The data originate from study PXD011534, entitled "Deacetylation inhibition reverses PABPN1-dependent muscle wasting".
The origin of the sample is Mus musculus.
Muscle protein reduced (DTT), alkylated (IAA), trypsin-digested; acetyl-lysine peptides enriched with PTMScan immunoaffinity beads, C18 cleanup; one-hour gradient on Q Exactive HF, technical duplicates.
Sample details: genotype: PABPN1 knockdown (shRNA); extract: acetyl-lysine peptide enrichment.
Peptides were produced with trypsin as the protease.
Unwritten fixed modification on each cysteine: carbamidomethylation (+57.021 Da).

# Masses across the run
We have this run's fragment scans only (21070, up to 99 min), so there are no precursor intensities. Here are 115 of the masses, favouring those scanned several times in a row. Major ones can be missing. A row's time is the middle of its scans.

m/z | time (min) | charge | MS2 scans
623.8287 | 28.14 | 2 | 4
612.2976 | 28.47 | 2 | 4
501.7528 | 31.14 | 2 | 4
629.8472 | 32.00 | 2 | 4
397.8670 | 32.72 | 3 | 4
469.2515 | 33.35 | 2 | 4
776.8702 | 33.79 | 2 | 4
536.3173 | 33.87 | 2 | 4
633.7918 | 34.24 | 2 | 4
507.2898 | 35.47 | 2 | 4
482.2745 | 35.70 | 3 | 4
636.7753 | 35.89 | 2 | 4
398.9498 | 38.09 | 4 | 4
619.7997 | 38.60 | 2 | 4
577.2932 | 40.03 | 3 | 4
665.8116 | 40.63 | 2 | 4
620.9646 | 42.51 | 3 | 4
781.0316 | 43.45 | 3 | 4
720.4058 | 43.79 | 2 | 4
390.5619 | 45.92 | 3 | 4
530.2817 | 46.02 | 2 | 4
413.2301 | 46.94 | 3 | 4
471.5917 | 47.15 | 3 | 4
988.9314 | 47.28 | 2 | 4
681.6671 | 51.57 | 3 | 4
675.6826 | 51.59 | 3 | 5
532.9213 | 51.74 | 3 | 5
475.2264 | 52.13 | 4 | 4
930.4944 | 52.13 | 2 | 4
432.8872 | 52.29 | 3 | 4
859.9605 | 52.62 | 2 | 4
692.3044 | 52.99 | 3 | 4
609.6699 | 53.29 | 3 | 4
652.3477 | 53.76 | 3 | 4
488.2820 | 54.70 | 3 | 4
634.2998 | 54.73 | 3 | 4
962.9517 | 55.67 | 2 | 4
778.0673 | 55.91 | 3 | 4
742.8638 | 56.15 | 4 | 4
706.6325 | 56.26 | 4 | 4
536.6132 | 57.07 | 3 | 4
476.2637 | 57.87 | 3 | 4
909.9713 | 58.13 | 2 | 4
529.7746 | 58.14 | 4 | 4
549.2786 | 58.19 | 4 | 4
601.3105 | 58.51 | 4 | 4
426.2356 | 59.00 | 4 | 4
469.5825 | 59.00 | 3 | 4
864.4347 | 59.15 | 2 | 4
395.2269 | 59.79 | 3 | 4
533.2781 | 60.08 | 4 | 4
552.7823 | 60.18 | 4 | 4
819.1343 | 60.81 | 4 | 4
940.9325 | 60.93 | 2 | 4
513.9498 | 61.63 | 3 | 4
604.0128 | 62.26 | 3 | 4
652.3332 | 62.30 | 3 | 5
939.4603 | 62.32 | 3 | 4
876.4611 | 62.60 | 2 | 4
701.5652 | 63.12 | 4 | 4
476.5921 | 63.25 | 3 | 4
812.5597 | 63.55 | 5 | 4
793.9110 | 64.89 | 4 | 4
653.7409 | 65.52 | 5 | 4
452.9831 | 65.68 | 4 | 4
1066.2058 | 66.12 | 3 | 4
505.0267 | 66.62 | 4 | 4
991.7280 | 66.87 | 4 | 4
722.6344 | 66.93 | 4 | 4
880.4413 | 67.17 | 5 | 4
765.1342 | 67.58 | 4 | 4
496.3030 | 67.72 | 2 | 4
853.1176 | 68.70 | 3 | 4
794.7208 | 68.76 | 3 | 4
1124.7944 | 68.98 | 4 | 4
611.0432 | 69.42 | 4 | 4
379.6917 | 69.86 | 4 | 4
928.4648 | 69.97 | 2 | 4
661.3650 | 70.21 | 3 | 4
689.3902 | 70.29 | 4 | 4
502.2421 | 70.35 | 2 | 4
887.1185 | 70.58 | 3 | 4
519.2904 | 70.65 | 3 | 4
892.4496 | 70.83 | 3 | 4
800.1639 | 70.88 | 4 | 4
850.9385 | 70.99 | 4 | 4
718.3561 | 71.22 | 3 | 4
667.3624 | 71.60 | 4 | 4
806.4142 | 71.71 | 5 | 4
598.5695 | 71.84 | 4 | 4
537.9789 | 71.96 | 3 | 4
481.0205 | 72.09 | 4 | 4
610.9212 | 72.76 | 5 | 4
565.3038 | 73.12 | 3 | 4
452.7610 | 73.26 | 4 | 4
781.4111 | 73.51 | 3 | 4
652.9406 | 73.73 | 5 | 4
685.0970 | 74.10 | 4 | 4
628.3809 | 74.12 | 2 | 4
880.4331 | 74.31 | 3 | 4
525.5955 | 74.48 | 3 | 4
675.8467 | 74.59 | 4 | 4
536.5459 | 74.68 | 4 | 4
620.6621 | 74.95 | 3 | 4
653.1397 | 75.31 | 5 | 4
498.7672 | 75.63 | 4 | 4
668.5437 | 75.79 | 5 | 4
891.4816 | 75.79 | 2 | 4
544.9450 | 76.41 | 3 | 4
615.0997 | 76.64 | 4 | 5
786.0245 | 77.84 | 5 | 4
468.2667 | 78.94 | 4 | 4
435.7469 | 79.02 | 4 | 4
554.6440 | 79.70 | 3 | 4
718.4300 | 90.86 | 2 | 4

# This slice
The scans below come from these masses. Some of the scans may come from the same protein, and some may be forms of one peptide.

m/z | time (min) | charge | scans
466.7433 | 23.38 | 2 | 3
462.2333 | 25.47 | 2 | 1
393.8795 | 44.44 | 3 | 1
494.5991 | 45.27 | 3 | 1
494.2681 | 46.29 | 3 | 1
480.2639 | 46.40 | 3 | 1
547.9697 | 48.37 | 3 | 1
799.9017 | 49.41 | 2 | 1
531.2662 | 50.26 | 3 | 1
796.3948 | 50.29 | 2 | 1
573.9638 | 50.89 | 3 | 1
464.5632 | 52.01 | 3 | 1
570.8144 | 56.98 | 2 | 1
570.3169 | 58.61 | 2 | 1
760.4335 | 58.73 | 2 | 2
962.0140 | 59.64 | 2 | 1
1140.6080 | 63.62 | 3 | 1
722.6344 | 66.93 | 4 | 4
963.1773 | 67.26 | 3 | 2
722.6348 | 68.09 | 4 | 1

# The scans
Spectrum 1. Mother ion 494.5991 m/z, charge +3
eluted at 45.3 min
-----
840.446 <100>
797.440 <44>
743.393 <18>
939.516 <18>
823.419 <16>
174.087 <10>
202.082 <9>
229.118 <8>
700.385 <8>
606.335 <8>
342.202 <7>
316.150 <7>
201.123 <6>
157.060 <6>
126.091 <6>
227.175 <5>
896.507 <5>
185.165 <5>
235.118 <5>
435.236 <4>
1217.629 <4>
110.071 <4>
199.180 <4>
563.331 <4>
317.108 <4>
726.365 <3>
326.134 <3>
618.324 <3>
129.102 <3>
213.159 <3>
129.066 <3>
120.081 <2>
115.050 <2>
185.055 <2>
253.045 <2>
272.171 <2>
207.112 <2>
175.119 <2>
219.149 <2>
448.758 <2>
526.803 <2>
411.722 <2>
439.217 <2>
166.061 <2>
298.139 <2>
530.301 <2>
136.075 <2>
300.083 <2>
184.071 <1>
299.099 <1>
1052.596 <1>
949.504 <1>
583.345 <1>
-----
Peak identities: 175.119 y1 +R | 272.171 y2 +P | 435.236 y3 +Y | 606.335 y4 +K(+43.01) | 743.393 y5 +H | 840.446 y6 +P | 939.516 y7 +V | 1052.596 y8 +I | 526.803 y8^2 | 583.345 y9^2 +I | 202.082 b2 +NS | 317.108 b3 +D | 726.365 y5-NH3 | 823.419 y6-NH3 | 184.071 b2-H2O | 185.055 b2-NH3 | 299.099 b3-H2O | 300.083 b3-NH3 | 174.087 a2 | 185.165 internal IV-CO | 199.180 internal II-CO | 201.123 internal DI-CO | 213.159 internal IV | 227.175 internal II | 229.118 internal DI | 235.118 internal PH | 298.139 internal SDI-H2O | 316.150 internal SDI | 342.202 internal DII | 110.071 imm. H | 136.075 imm. Y
Top hit: NSDIIVPHK(+43.01)YPR 90%
Source protein: Titin (Ttn, A2ASS6)

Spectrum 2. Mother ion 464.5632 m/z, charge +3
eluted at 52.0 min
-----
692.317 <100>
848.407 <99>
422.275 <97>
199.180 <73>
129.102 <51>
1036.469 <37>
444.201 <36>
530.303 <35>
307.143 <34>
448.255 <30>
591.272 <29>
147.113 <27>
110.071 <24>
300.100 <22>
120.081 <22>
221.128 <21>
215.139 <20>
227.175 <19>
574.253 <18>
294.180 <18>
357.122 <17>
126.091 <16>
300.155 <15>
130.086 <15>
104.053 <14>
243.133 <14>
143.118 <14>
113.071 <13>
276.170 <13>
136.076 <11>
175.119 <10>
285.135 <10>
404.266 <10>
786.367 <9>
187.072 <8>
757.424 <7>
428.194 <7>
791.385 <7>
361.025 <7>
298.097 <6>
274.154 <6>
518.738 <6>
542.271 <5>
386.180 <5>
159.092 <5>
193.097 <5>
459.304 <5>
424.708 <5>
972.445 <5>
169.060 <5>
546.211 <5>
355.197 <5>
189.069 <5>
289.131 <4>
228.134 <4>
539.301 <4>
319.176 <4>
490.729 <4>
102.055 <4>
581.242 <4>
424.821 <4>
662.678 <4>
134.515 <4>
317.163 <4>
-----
Peak identities: 147.113 y1 +K | 307.143 y2 +C | 444.201 y3 +H | 591.272 y4 +F | 692.317 y5 +T | 791.385 y6 +V | 848.407 y7 +G | 424.708 y7^2 | 1036.469 y9 +GM | 518.738 y9^2 | 227.175 b2 +IL | 129.102 y1-H2O | 130.086 y1-NH3 | 289.131 y2-H2O | 199.180 a2 | 169.060 internal EG-H2O | 187.072 internal EG | 189.069 internal GM | 215.139 internal LE-CO | 243.133 internal LE | 285.135 internal FH | 298.097 internal HC | 300.155 internal LEG | 386.180 internal TFH | 546.211 internal TFHC | 102.055 imm. E | 104.053 imm. M | 110.071 imm. H | 120.081 imm. F
Top hit: ILEGMGVTFHCK 99%
Source protein: Titin (Ttn, A2ASS6)

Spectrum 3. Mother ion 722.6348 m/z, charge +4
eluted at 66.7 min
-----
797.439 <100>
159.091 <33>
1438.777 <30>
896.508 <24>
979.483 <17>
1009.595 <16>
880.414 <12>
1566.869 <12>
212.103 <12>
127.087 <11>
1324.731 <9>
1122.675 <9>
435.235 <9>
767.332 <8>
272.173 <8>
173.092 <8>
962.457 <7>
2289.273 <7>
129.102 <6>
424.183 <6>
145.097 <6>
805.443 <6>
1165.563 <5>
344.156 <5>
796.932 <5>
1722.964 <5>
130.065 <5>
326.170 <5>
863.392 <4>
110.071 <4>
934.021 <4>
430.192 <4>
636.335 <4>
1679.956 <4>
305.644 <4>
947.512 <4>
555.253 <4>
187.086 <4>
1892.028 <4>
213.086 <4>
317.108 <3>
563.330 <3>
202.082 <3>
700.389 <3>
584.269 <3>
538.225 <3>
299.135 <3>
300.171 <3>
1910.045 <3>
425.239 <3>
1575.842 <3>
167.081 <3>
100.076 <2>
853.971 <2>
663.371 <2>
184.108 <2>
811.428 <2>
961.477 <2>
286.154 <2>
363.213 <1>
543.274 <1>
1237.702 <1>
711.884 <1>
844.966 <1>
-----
Peak identities: 272.173 y2 +PR | 435.235 y3 +Y | 563.330 y4 +K | 700.389 y5 +H | 797.439 y6 +P | 896.508 y7 +V | 1009.595 y8 +I | 1122.675 y9 +I | 1237.702 y10 +D | 1324.731 y11 +S | 1438.777 y12 +N | 173.092 b2 +AT | 344.156 b4 +GN | 555.253 b6 +PN | 767.332 b8 +PD | 880.414 b9 +I | 979.483 b10 +V | 1165.563 b11 +W | 212.103 b3-H2O | 424.183 b5-NH3 | 538.225 b6-NH3 | 863.392 b9-NH3 | 961.477 b10-H2O | 962.457 b10-NH3 | 145.097 a2 | 202.082 internal NS | 213.086 internal PD | 286.154 internal VW | 300.171 internal WL | 317.108 internal NSD | 326.170 internal PDI | 363.213 internal PHK | 425.239 internal PDIV | 430.192 internal NSDI | 636.335 internal PNPDIV | 110.071 imm. H | 159.091 imm. W
Top hit: ATGNPNPDIVWLK(+42.01)NSDIIVPHKYPR with an M+1 precursor 85%; ATGNPNPDIVWLK(+42.01)N(+0.98)SDIIVPHKYPR 15%
Either deamidation, or the instrument picked a heavier isotope.
Source protein: Titin (Ttn, A2ASS6)

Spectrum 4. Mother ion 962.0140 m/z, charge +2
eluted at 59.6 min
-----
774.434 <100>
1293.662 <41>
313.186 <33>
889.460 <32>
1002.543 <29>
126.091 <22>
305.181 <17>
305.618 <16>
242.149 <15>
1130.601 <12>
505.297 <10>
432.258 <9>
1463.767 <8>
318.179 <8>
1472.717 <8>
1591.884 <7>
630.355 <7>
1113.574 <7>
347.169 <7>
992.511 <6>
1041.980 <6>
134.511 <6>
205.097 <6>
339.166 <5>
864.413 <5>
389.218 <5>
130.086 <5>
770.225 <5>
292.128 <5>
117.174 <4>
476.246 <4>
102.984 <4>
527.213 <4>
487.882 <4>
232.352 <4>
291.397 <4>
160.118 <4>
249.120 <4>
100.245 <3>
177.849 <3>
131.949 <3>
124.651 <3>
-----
Peak identities: 305.181 y3 +SAK | 505.297 y5 +SI | 774.434 y8 +PTA | 889.460 y9 +D | 1002.543 y10 +L | 1130.601 y11 +Q | 1293.662 y12 +Y | 1463.767 y13 +K(+42.01) | 205.097 b2 +FG | 318.179 b3 +I | 389.218 b4 +A | 630.355 b6 +AK(+42.01) | 130.086 y1-NH3 | 1113.574 y11-NH3 | 242.149 internal AK(+42.01) | 292.128 internal YQ | 313.186 internal AAK(+42.01) | 476.246 internal AAK(+42.01)Y | 126.091 imm. K(ac)-NH3
Top hit: FGIAAK(+42.01)YQLDPTASISAK 99%
Source protein: Non-selective voltage-gated ion channel VDAC2 (Vdac2, Q60930)

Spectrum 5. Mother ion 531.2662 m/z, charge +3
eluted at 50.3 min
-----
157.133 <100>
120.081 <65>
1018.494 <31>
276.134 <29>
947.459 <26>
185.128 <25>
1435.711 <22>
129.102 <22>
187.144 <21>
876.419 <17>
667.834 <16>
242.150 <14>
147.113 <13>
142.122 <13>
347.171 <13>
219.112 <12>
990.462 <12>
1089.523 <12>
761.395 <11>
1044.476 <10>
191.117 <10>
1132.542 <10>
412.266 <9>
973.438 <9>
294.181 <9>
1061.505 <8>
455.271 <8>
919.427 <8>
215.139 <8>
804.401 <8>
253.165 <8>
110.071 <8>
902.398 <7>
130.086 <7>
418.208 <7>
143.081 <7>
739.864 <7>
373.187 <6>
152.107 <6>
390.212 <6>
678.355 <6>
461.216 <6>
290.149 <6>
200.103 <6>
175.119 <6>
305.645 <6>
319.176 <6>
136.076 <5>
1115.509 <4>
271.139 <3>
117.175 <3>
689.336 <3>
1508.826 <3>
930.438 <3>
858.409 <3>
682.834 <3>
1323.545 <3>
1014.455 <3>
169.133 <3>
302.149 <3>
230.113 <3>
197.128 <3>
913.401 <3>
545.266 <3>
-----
Peak identities: 147.113 y1 +K | 455.271 y3 +HK(+43.01) | 804.401 y6 +SFD | 919.427 y7 +D | 990.462 y8 +A | 1061.505 y9 +A | 1132.542 y10 +A | 185.128 b2 +AI | 242.150 b3 +G | 129.102 y1-H2O | 130.086 y1-NH3 | 902.398 y7-NH3 | 973.438 y8-NH3 | 1044.476 y9-NH3 | 1115.509 y10-NH3 | 157.133 a2 | 143.081 internal AA | 191.117 internal AF-CO | 219.112 internal AF | 276.134 internal GAF | 290.149 internal AFA | 347.171 internal GAFA | 110.071 imm. H | 120.081 imm. F
Top hit: AIGAFAAADSFDHK(+43.01)K 40%
Source protein: Parvalbumin alpha (Pvalb, P32848), if the peptide is right

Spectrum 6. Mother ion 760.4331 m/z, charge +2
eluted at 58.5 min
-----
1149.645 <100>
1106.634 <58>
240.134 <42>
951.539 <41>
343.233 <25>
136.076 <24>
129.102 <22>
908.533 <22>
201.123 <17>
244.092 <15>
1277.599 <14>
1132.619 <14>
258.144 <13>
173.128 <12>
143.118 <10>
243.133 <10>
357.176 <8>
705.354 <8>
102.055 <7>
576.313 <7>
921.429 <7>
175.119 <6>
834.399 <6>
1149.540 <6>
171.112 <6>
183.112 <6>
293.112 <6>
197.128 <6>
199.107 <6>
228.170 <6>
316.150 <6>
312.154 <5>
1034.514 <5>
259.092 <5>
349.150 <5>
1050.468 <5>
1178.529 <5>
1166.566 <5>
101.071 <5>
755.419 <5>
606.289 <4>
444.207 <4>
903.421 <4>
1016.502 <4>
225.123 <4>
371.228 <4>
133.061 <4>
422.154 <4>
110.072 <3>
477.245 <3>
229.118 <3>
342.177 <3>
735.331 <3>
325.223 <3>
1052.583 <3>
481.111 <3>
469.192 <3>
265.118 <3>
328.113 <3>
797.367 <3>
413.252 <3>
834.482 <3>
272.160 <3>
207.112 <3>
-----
Peak identities: 175.119 y1 +R | 755.419 y5 | 951.539 y7 +PV | 1052.583 y8 +T | 1149.645 y9 +P | 201.123 b2 +VT | 258.144 b3 +G | 371.228 b4 +I | 1132.619 y9-NH3 | 183.112 b2-H2O | 240.134 b3-H2O | 173.128 a2 | 343.233 a4 | 143.118 internal GI-CO | 171.112 internal GI | 197.128 internal PV | 199.107 internal PT | 272.160 internal TGI | 136.076 imm. Y
Top hit: VTGIPTPVVK(+43.01)FYR 90%
Source protein: Titin (Ttn, A2ASS6)

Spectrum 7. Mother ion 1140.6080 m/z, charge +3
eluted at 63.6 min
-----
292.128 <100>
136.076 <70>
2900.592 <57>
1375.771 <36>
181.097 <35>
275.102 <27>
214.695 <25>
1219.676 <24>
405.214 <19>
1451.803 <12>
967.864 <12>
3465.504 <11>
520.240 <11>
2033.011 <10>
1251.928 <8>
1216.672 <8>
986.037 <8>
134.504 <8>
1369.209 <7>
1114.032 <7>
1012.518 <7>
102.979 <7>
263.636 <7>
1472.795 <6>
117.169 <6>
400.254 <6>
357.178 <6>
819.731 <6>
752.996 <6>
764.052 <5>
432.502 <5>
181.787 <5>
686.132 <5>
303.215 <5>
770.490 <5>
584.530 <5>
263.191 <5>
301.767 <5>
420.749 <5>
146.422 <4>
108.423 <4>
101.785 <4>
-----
Peak identities: 400.254 y4 | 770.490 y7 +TLR | 1219.676 y11 | 1375.771 y13 +GV | 2900.592 y28 | 292.128 b2 +YQ | 405.214 b3 +L | 520.240 b4 +D | 275.102 b2-NH3 | 357.178 internal QLD | 136.076 imm. Y
Top hit: YQLDPTASISAK(+42.01)VNNSSLIGVGYTQTLRPGVK 60%
Source protein: Non-selective voltage-gated ion channel VDAC2 (Vdac2, Q60930), if the peptide is right

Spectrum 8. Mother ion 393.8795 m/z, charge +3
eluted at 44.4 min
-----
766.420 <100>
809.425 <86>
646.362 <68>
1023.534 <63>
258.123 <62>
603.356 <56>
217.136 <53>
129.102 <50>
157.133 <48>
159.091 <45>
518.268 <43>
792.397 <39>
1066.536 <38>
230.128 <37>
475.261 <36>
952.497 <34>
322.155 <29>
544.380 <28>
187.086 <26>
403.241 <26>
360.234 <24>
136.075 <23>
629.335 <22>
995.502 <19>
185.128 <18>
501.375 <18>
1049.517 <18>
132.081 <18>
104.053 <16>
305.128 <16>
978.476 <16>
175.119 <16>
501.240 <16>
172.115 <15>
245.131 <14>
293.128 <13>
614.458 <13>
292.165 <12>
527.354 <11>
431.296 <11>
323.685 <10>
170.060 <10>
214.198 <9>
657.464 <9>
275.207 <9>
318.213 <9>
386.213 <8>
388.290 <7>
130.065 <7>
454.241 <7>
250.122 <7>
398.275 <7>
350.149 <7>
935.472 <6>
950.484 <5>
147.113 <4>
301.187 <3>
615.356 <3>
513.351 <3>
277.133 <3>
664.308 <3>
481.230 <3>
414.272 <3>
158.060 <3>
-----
Peak identities: 175.119 y1 +R | 403.241 y3 +GK(+43.01) | 518.268 y4 +D | 646.362 y5 +K | 323.685 y5^2 | 809.425 y6 +Y | 995.502 y7 +W | 1066.536 y8 +A | 185.128 b2 +IA | 386.213 y3-NH3 | 501.240 y4-NH3 | 629.335 y5-NH3 | 792.397 y6-NH3 | 978.476 y7-NH3 | 1049.517 y8-NH3 | 157.133 a2 | 136.075 imm. Y | 159.091 imm. W
Top hit: IAWYKDGK(+43.01)R 90%
Source protein: Titin (Ttn, A2ASS6)

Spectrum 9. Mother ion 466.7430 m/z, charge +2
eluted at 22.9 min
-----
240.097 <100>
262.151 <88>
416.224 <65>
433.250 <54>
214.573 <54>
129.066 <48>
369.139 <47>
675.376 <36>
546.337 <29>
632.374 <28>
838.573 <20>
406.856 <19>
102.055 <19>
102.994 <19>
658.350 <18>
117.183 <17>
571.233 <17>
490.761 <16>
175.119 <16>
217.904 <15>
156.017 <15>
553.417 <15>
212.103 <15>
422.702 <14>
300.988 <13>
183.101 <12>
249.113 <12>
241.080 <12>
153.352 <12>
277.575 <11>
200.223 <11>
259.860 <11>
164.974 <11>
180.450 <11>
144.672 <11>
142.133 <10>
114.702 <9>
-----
Peak identities: 175.119 y1 +R | 262.151 y2 +S | 433.250 y3 +K(+43.01) | 546.337 y4 +L | 675.376 y5 +E | 416.224 y3-NH3 | 658.350 y5-NH3 | 240.097 b2-H2O | 241.080 b2-NH3 | 369.139 b3-H2O | 102.055 a1
Top hit: EQELK(+43.01)SR 90%
Source protein: Titin (Ttn, A2ASS6)

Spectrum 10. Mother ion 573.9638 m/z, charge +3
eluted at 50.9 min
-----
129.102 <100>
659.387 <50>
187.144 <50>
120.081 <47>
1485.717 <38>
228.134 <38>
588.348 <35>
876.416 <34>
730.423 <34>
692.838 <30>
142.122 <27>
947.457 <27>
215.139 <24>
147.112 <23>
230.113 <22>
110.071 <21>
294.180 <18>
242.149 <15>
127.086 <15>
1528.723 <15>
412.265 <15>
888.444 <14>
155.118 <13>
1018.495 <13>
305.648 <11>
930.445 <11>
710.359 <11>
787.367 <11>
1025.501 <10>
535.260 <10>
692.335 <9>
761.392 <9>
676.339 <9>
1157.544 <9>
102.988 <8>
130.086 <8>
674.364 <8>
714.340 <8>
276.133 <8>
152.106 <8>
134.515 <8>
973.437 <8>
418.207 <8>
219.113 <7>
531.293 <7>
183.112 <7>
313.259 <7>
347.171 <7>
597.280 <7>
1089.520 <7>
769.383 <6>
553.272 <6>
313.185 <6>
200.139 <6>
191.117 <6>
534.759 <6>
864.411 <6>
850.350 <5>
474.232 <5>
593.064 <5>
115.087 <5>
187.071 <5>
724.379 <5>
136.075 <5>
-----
Peak identities: 147.112 y1 +K | 412.265 y3 +HK | 674.364 y5 +FD | 761.392 y6 +S | 876.416 y7 +D | 947.457 y8 +A | 474.232 y8^2 | 1018.495 y9 +A | 1089.520 y10 +A | 242.149 b2 +K(+42.01)A | 129.102 y1-H2O | 130.086 y1-NH3 | 276.133 internal GAF | 313.185 internal AIGA | 347.171 internal GAFA | 110.071 imm. H | 120.081 imm. F
Top hit: K(+42.01)AIGAFAAADSFDHKK with an M+1 precursor 99%
Source protein: Parvalbumin alpha (Pvalb, P32848)

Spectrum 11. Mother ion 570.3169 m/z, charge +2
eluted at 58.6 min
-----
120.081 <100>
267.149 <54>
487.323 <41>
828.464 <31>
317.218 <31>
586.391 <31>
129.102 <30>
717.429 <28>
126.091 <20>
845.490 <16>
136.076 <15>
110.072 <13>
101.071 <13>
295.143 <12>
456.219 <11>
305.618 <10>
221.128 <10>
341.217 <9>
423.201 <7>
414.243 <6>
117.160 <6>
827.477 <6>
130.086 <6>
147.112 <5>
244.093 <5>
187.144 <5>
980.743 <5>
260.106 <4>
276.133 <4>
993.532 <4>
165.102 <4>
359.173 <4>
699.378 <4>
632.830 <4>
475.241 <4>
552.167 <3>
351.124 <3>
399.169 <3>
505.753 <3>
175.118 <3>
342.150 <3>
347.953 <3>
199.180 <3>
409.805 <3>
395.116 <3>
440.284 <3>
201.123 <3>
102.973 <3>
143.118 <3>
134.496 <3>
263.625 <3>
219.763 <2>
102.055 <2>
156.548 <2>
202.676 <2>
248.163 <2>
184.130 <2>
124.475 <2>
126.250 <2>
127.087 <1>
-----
Peak identities: 147.112 y1 +K | 317.218 y2 +K(+42.01) | 487.323 y4 +GL | 586.391 y5 +V | 717.429 y6 +M | 845.490 y7 +Q | 295.143 b2 +FF | 423.201 b3 +Q | 129.102 y1-H2O | 130.086 y1-NH3 | 828.464 y7-NH3 | 267.149 a2 | 260.106 internal QM | 276.133 internal FQ | 341.217 internal GLK(+42.01) | 359.173 internal QMV | 440.284 internal VGLK(+42.01) | 101.071 imm. Q | 120.081 imm. F | 126.091 imm. K(ac)-NH3 | 143.118 imm. K(ac)
Top hit: FFQMVGLK(+42.01)K 99%
Source protein: Parvalbumin alpha (Pvalb, P32848)

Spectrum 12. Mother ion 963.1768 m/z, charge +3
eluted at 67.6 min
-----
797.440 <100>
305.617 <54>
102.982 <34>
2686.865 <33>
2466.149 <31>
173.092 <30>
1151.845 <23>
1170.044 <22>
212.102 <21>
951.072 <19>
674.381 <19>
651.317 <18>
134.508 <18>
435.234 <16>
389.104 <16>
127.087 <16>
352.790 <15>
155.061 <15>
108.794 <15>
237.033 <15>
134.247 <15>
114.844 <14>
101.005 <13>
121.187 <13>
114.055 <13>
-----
Peak identities: 435.234 y3 +YPR | 797.440 y6 +PHK | 173.092 b2 +AT | 212.102 b3-H2O
Top hit: ATGNPNPDIVWLK(+42.01)NSDIIVPHKYPR with an M+1 precursor 50%
Source protein: Titin (Ttn, A2ASS6), if the peptide is right

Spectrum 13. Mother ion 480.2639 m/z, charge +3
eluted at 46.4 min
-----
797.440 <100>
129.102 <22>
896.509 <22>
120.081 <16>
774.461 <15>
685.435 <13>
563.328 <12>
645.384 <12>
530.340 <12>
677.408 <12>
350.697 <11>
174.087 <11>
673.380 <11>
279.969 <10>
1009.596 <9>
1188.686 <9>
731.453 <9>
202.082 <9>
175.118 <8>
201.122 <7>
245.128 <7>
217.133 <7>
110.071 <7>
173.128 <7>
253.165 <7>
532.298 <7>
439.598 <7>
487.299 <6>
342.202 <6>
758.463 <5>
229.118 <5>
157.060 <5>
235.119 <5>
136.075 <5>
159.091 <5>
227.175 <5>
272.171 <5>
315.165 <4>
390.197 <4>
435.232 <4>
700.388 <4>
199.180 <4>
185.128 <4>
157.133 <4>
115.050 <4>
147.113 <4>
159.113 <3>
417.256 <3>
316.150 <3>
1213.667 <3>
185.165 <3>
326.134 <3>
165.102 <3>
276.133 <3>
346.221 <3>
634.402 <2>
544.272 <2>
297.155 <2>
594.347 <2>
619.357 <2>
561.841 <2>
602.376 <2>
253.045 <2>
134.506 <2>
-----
Relative to scan 1, this peptide measures about 43.01 Da lighter. Recurring here: that scan's b2, y1, y2 and y3. Moved by the same mass: scan 1's y4 to 563.328, y5 to 700.388, y6 to 797.440, y7 to 896.509, y8 to 1009.596.
Peak identities: 175.118 y1 +R | 272.171 y2 +P | 435.232 y3 +Y | 563.328 y4 +K | 700.388 y5 +H | 350.697 y5^2 | 797.440 y6 +P | 896.509 y7 +V | 1009.596 y8 +I | 561.841 y9^2 +I | 619.357 y10^2 +D | 202.082 b2 +NS | 174.087 a2 | 199.180 internal II-CO | 201.122 internal DI-CO | 227.175 internal II | 229.118 internal DI | 235.119 internal PH | 316.150 internal SDI | 342.202 internal DII | 110.071 imm. H | 136.075 imm. Y
Top hit: NSDIIVPHKYPR 99%
Source protein: Titin (Ttn, A2ASS6)

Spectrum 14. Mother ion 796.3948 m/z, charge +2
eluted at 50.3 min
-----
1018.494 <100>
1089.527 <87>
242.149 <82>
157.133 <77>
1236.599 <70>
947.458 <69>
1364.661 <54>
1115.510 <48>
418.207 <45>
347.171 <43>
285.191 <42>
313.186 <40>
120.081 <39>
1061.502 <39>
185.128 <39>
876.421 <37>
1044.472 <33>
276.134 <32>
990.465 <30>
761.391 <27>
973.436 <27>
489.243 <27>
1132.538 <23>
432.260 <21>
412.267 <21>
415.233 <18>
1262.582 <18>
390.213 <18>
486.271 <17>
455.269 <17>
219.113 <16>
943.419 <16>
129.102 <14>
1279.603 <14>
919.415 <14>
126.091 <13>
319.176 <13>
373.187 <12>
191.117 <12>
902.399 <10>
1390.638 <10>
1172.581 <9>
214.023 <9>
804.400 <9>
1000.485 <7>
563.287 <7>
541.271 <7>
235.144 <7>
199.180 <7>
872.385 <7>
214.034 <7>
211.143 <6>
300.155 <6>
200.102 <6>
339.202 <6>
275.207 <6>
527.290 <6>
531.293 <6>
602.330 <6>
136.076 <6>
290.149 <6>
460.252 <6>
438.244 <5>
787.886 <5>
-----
Peak identities: none made
Top hit: unidentified

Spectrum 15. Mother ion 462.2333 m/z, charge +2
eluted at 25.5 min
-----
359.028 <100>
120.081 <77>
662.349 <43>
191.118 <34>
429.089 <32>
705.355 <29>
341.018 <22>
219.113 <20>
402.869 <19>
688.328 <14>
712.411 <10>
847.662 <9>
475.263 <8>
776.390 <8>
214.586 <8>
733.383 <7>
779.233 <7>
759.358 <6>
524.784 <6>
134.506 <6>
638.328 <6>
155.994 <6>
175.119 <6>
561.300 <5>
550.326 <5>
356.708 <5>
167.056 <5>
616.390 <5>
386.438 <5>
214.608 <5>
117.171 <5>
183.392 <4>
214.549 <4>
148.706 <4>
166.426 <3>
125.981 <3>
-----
Peak identities: 175.119 y1 +R | 475.263 y3 +EK(+43.01) | 705.355 y5 +TE | 776.390 y6 +A | 219.113 b2 +FA | 688.328 y5-NH3 | 759.358 y6-NH3 | 191.118 a2 | 120.081 imm. F
Top hit: FATEEK(+43.01)R 85%
Source protein: Titin (Ttn, A2ASS6)

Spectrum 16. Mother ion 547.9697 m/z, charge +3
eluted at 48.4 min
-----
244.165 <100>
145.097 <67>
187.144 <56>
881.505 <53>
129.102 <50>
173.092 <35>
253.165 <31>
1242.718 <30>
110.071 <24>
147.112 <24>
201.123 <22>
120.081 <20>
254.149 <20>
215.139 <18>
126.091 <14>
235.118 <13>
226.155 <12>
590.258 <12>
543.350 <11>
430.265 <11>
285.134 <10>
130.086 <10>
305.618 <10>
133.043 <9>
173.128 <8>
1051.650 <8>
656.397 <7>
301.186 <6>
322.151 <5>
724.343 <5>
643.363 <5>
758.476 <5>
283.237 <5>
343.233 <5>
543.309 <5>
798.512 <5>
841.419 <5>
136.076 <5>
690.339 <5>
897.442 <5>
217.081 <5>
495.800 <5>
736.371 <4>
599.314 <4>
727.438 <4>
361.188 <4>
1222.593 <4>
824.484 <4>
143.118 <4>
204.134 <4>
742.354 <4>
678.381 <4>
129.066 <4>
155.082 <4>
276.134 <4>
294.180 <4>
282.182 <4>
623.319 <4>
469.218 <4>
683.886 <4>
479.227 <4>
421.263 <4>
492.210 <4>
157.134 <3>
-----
Peak identities: 147.112 y1 +K | 244.165 y2 +P | 343.233 y3 +V | 430.265 y4 +S | 543.350 y5 +I | 173.092 b2 +TA | 742.354 b7 | 841.419 b8 +V | 129.102 y1-H2O | 130.086 y1-NH3 | 226.155 y2-H2O | 155.082 b2-H2O | 724.343 b7-H2O | 145.097 a2 | 322.151 internal SPH | 469.218 internal SPHF | 110.071 imm. H | 120.081 imm. F | 126.091 imm. K(ac)-NH3 | 143.118 imm. K(ac)
Top hit: TASPHFTVSK(+42.01)ISVPK with an M+1 precursor 99%
Source protein: Titin (Ttn, A2ASS6)

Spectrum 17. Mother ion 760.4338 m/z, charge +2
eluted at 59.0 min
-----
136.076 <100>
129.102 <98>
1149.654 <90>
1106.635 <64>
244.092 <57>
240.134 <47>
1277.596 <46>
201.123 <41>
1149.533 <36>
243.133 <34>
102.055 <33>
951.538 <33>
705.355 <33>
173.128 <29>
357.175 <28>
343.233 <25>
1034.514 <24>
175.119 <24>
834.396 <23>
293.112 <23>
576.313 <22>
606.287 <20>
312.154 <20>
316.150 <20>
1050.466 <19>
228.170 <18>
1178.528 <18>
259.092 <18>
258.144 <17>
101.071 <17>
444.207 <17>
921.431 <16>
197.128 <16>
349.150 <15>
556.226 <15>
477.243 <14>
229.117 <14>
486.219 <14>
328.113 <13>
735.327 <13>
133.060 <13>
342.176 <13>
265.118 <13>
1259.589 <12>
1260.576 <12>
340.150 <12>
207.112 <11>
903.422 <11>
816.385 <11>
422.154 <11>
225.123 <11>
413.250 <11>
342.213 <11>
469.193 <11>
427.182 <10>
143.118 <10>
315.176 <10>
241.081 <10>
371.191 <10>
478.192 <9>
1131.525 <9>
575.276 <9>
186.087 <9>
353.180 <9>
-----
Peak identities: 175.119 y1 +R | 951.538 y7 | 201.123 b2 +VT | 258.144 b3 +G | 240.134 b3-H2O | 173.128 a2 | 136.076 imm. Y
Top hit: VTGIPTPVVK(+43.01)FYR 40%
Source protein: Titin (Ttn, A2ASS6), if the peptide is right

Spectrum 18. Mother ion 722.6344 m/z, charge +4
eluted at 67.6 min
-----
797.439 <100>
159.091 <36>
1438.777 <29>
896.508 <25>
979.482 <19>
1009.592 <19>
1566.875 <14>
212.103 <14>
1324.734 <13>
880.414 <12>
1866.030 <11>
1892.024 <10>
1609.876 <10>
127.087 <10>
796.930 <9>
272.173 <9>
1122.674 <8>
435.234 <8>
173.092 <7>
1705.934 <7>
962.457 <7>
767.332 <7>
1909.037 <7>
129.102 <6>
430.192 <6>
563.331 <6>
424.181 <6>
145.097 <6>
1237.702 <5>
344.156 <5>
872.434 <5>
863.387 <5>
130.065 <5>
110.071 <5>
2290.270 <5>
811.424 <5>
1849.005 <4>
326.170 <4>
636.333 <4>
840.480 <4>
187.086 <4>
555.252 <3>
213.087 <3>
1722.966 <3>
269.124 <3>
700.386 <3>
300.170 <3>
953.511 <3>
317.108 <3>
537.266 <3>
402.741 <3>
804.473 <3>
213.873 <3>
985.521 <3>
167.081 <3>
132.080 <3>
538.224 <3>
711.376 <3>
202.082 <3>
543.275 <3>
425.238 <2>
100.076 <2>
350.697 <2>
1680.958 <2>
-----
Compared with scan 13, the neutral mass is about 1448.74 Da heavier. The peaks in common include that scan's y2, y3, y4, y5, y5^2, y6, y7 and y8.
Peak identities: 272.173 y2 +PR | 435.234 y3 +Y | 563.331 y4 +K | 700.386 y5 +H | 350.697 y5^2 | 797.439 y6 +P | 896.508 y7 +V | 1009.592 y8 +I | 1122.674 y9 +I | 1237.702 y10 +D | 1324.734 y11 +S | 1438.777 y12 +N | 1609.876 y13 +K(+43.01) | 1722.966 y14 +L | 1909.037 y15 +W | 173.092 b2 +AT | 344.156 b4 +GN | 555.252 b6 +PN | 767.332 b8 +PD | 880.414 b9 +I | 979.482 b10 +V | 711.376 y12-NH3^2 | 796.930 y13-NH3^2 | 1705.934 y14-NH3 | 1892.024 y15-NH3 | 212.103 b3-H2O | 424.181 b5-NH3 | 538.224 b6-NH3 | 863.387 b9-NH3 | 962.457 b10-NH3 | 145.097 a2 | 202.082 internal NS | 213.087 internal PD | 269.124 internal GNP | 300.170 internal WL | 317.108 internal NSD | 326.170 internal PDI | 425.238 internal PDIV | 430.192 internal NSDI | 537.266 internal PNPDI | 636.333 internal PNPDIV | 110.071 imm. H | 159.091 imm. W
Top hit: ATGNPNPDIVWLK(+43.01)NSDIIVPHKYPR 75%
Source protein: Titin (Ttn, A2ASS6), if the peptide is right

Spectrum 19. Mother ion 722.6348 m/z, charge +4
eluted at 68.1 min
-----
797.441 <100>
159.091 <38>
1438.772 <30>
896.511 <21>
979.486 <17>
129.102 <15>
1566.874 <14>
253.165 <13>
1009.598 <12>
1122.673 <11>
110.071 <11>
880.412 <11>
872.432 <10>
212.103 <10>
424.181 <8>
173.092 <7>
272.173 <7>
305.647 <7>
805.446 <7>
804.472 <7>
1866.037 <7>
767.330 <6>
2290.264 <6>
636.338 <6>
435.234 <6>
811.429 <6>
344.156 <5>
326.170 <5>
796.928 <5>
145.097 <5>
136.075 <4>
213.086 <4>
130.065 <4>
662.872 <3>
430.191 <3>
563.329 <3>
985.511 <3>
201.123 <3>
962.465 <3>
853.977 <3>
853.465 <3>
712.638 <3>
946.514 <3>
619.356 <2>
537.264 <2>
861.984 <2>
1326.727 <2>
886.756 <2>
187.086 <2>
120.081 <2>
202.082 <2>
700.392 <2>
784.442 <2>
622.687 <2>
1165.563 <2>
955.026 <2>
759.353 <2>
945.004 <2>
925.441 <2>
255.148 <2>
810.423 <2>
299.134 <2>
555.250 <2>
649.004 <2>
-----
Against scan 13, the neutral mass is about 1448.74 Da heavier. Shared peaks include that scan's y2, y3, y4, y5, y6, y7, y8 and y10^2.
Peak identities: 272.173 y2 +PR | 435.234 y3 +Y | 563.329 y4 +K | 700.392 y5 +H | 797.441 y6 +P | 896.511 y7 +V | 1009.598 y8 +I | 1122.673 y9 +I | 619.356 y10^2 +D | 662.872 y11^2 +S | 805.446 y13^2 +K(+42.01)N(+0.98) | 861.984 y14^2 +L | 955.026 y15^2 +W | 173.092 b2 +AT | 344.156 b4 +GN | 555.250 b6 +PN | 767.330 b8 +PD | 880.412 b9 +I | 979.486 b10 +V | 1165.563 b11 +W | 255.148 y2-NH3 | 796.928 y13-NH3^2 | 853.465 y14-NH3^2 | 946.514 y15-NH3^2 | 212.103 b3-H2O | 424.181 b5-NH3 | 962.465 b10-NH3 | 145.097 a2 | 213.086 internal PD | 326.170 internal PDI | 537.264 internal PNPDI | 636.338 internal PNPDIV | 110.071 imm. H | 136.075 imm. Y | 159.091 imm. W
Top hit: ATGNPNPDIVWLK(+42.01)N(+0.98)SDIIVPHKYPR 75%; ATGNPNPDIVWLK(+42.01)NSDIIVPHKYPR with an M+1 precursor 15%
Either deamidation, or the instrument picked a heavier isotope.
Source protein: Titin (Ttn, A2ASS6)

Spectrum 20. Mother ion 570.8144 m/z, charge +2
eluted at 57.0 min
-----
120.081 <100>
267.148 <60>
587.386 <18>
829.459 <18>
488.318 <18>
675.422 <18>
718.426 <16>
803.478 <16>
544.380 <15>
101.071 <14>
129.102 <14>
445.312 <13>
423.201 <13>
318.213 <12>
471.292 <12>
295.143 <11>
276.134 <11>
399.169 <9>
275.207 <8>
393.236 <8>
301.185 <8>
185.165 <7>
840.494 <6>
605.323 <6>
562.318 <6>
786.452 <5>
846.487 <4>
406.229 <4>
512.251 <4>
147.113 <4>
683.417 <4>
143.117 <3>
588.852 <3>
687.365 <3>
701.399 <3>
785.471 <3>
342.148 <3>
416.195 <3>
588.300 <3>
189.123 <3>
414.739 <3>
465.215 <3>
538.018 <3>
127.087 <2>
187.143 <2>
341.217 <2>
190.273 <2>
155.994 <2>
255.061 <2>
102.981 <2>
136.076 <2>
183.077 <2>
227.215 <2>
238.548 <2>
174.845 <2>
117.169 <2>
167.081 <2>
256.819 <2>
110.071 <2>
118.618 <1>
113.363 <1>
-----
Relative to scan 11, this peptide measures about 0.99 Da heavier. The peaks in common include scan 11's b2, b3 and y1. Moved by the same mass: scan 11's y2 to 318.213, y4 to 488.318, y5 to 587.386, y6 to 718.426, y7 to 846.487.
Peak identities: 147.113 y1 +K | 318.213 y2 +K(+43.01) | 488.318 y4 +GL | 587.386 y5 +V | 718.426 y6 +M | 846.487 y7 +Q | 295.143 b2 +FF | 423.201 b3 +Q | 129.102 y1-H2O | 301.185 y2-NH3 | 471.292 y4-NH3 | 701.399 y6-NH3 | 829.459 y7-NH3 | 267.148 a2 | 276.134 internal FQ | 416.195 internal QMVG | 101.071 imm. Q | 120.081 imm. F
Top hit: FFQMVGLK(+43.01)K 90%
Source protein: Parvalbumin alpha (Pvalb, P32848)

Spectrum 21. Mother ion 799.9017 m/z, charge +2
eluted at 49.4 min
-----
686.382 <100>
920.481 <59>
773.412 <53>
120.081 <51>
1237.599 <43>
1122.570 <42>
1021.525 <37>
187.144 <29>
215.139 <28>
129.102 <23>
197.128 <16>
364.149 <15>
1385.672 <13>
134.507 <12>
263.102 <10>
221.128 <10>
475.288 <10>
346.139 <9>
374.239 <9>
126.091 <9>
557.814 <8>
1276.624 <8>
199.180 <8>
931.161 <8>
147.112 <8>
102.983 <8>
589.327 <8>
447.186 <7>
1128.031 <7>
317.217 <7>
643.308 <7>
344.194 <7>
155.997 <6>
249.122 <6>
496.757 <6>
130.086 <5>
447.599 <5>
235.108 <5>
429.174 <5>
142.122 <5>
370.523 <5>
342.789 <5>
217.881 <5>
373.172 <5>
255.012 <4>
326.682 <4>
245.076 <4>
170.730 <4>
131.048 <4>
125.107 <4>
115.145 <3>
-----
Peak identities: 147.112 y1 +K | 317.217 y2 +K(+42.01) | 374.239 y3 +G | 475.288 y4 +T | 589.327 y5 +N | 686.382 y6 +P | 773.412 y7 +S | 920.481 y8 +F | 1021.525 y9 +T | 1122.570 y10 +T | 1237.599 y11 +D | 215.139 b2 +LT | 129.102 y1-H2O | 130.086 y1-NH3 | 197.128 b2-H2O | 344.194 b3-H2O | 187.144 a2 | 221.128 internal TF-CO | 235.108 internal FS | 249.122 internal TF | 263.102 internal FD | 346.139 internal TFD-H2O | 364.149 internal TFD | 120.081 imm. F | 126.091 imm. K(ac)-NH3
Top hit: LTFDTTFSPNTGK(+42.01)K 99%
Source protein: Non-selective voltage-gated ion channel VDAC2 (Vdac2, Q60930)

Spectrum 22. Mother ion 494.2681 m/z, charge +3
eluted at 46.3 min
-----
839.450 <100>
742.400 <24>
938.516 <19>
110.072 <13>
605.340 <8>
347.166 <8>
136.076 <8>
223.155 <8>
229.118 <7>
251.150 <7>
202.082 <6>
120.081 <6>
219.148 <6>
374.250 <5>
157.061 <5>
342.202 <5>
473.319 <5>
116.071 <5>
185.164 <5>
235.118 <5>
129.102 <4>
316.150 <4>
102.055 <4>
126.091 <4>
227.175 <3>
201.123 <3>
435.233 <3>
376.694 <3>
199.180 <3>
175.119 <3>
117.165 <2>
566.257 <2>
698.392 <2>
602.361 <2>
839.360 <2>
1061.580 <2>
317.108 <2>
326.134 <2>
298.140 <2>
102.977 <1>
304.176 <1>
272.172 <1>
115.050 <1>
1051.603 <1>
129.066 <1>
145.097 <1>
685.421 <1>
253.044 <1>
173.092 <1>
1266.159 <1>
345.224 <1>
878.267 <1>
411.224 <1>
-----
Compared with scan 13, the neutral mass is about 42.01 Da heavier. Recurring here: scan 13's b2, y1, y2 and y3. Shifted by that mass: that scan's y4 to 605.340, y5 to 742.400, y6 to 839.450, y7 to 938.516, y8 to 1051.603.
Peak identities: 175.119 y1 +R | 272.172 y2 +P | 435.233 y3 +Y | 605.340 y4 +K(+42.01) | 742.400 y5 +H | 839.450 y6 +P | 938.516 y7 +V | 1051.603 y8 +I | 202.082 b2 +NS | 317.108 b3 +D | 199.180 internal II-CO | 201.123 internal DI-CO | 227.175 internal II | 229.118 internal DI | 235.118 internal PH | 298.140 internal SDI-H2O | 316.150 internal SDI | 342.202 internal DII | 110.072 imm. H | 126.091 imm. K(ac)-NH3 | 136.076 imm. Y
Top hit: NSDIIVPHK(+42.01)YPR 99%
Source protein: Titin (Ttn, A2ASS6)

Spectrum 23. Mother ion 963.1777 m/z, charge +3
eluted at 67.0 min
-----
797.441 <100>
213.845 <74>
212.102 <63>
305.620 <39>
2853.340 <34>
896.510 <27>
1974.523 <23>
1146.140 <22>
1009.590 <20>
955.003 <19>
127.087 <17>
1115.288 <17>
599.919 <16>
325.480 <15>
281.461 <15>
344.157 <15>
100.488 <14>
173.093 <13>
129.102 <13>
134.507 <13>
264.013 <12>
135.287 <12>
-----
Peak identities: 797.441 y6 | 896.510 y7 +V | 1009.590 y8 +I | 173.093 b2 +AT | 344.157 b4 +GN | 212.102 b3-H2O
Top hit: ATGNPNPDIVWLK(+42.01)NSDIIVPHKYPR with an M+1 precursor 55%
Source protein: Titin (Ttn, A2ASS6), if the peptide is right

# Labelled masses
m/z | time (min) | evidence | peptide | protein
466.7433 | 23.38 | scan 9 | EQELK(+43.01)SR | Ttn
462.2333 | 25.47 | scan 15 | FATEEK(+43.01)R | Ttn
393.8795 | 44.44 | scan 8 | IAWYKDGK(+43.01)R | Ttn
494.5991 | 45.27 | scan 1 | NSDIIVPHK(+43.01)YPR | Ttn
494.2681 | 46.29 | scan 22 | NSDIIVPHK(+42.01)YPR | Ttn
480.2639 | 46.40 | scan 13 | NSDIIVPHKYPR | Ttn
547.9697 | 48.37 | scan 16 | TASPHFTVSK(+42.01)ISVPK with an M+1 precursor | Ttn
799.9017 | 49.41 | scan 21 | LTFDTTFSPNTGK(+42.01)K | Vdac2
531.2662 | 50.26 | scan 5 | AIGAFAAADSFDHK(+43.01)K (only a guess) | Pvalb, if the peptide is right
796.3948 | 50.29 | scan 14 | not assigned | -
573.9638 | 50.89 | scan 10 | K(+42.01)AIGAFAAADSFDHKK with an M+1 precursor | Pvalb
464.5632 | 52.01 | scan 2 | ILEGMGVTFHCK | Ttn
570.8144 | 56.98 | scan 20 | FFQMVGLK(+43.01)K | Pvalb
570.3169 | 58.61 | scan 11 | FFQMVGLK(+42.01)K | Pvalb
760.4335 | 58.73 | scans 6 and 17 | VTGIPTPVVK(+43.01)FYR | Ttn
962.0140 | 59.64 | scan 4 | FGIAAK(+42.01)YQLDPTASISAK | Vdac2
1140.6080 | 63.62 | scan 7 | YQLDPTASISAK(+42.01)VNNSSLIGVGYTQTLRPGVK (uncertain) | Vdac2, if the peptide is right
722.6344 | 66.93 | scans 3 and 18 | ATGNPNPDIVWLK(+42.01)NSDIIVPHKYPR with an M+1 precursor | Ttn
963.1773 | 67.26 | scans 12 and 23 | ATGNPNPDIVWLK(+42.01)NSDIIVPHKYPR with an M+1 precursor (uncertain) | Ttn, if the peptide is right
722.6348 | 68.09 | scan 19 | ATGNPNPDIVWLK(+42.01)N(+0.98)SDIIVPHKYPR (uncertain) | Ttn

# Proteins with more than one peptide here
- Scans 1, 2, 3, 6, 8, 9, 13, 15, 16, 19 and 22: 8 peptides of Titin (Ttn, A2ASS6). These scans cover residues 127-139, 487-493, 812-826, 1051-1057, 1304-1315, 1324-1332 and 1585-1609 of its 35213 residues. Scans 12, 17, 18 and 23 may belong here too.
- Scans 4 and 21: 2 peptides of Non-selective voltage-gated ion channel VDAC2 (Vdac2, Q60930). These scans cover residues 109-122 and 231-248 of its 295 residues. Scan 7 may belong here too.
- Scans 10, 11 and 20: 2 peptides of Parvalbumin alpha (Pvalb, P32848). These scans cover residues 14-38 of its 110 residues. Scan 5 may belong here too.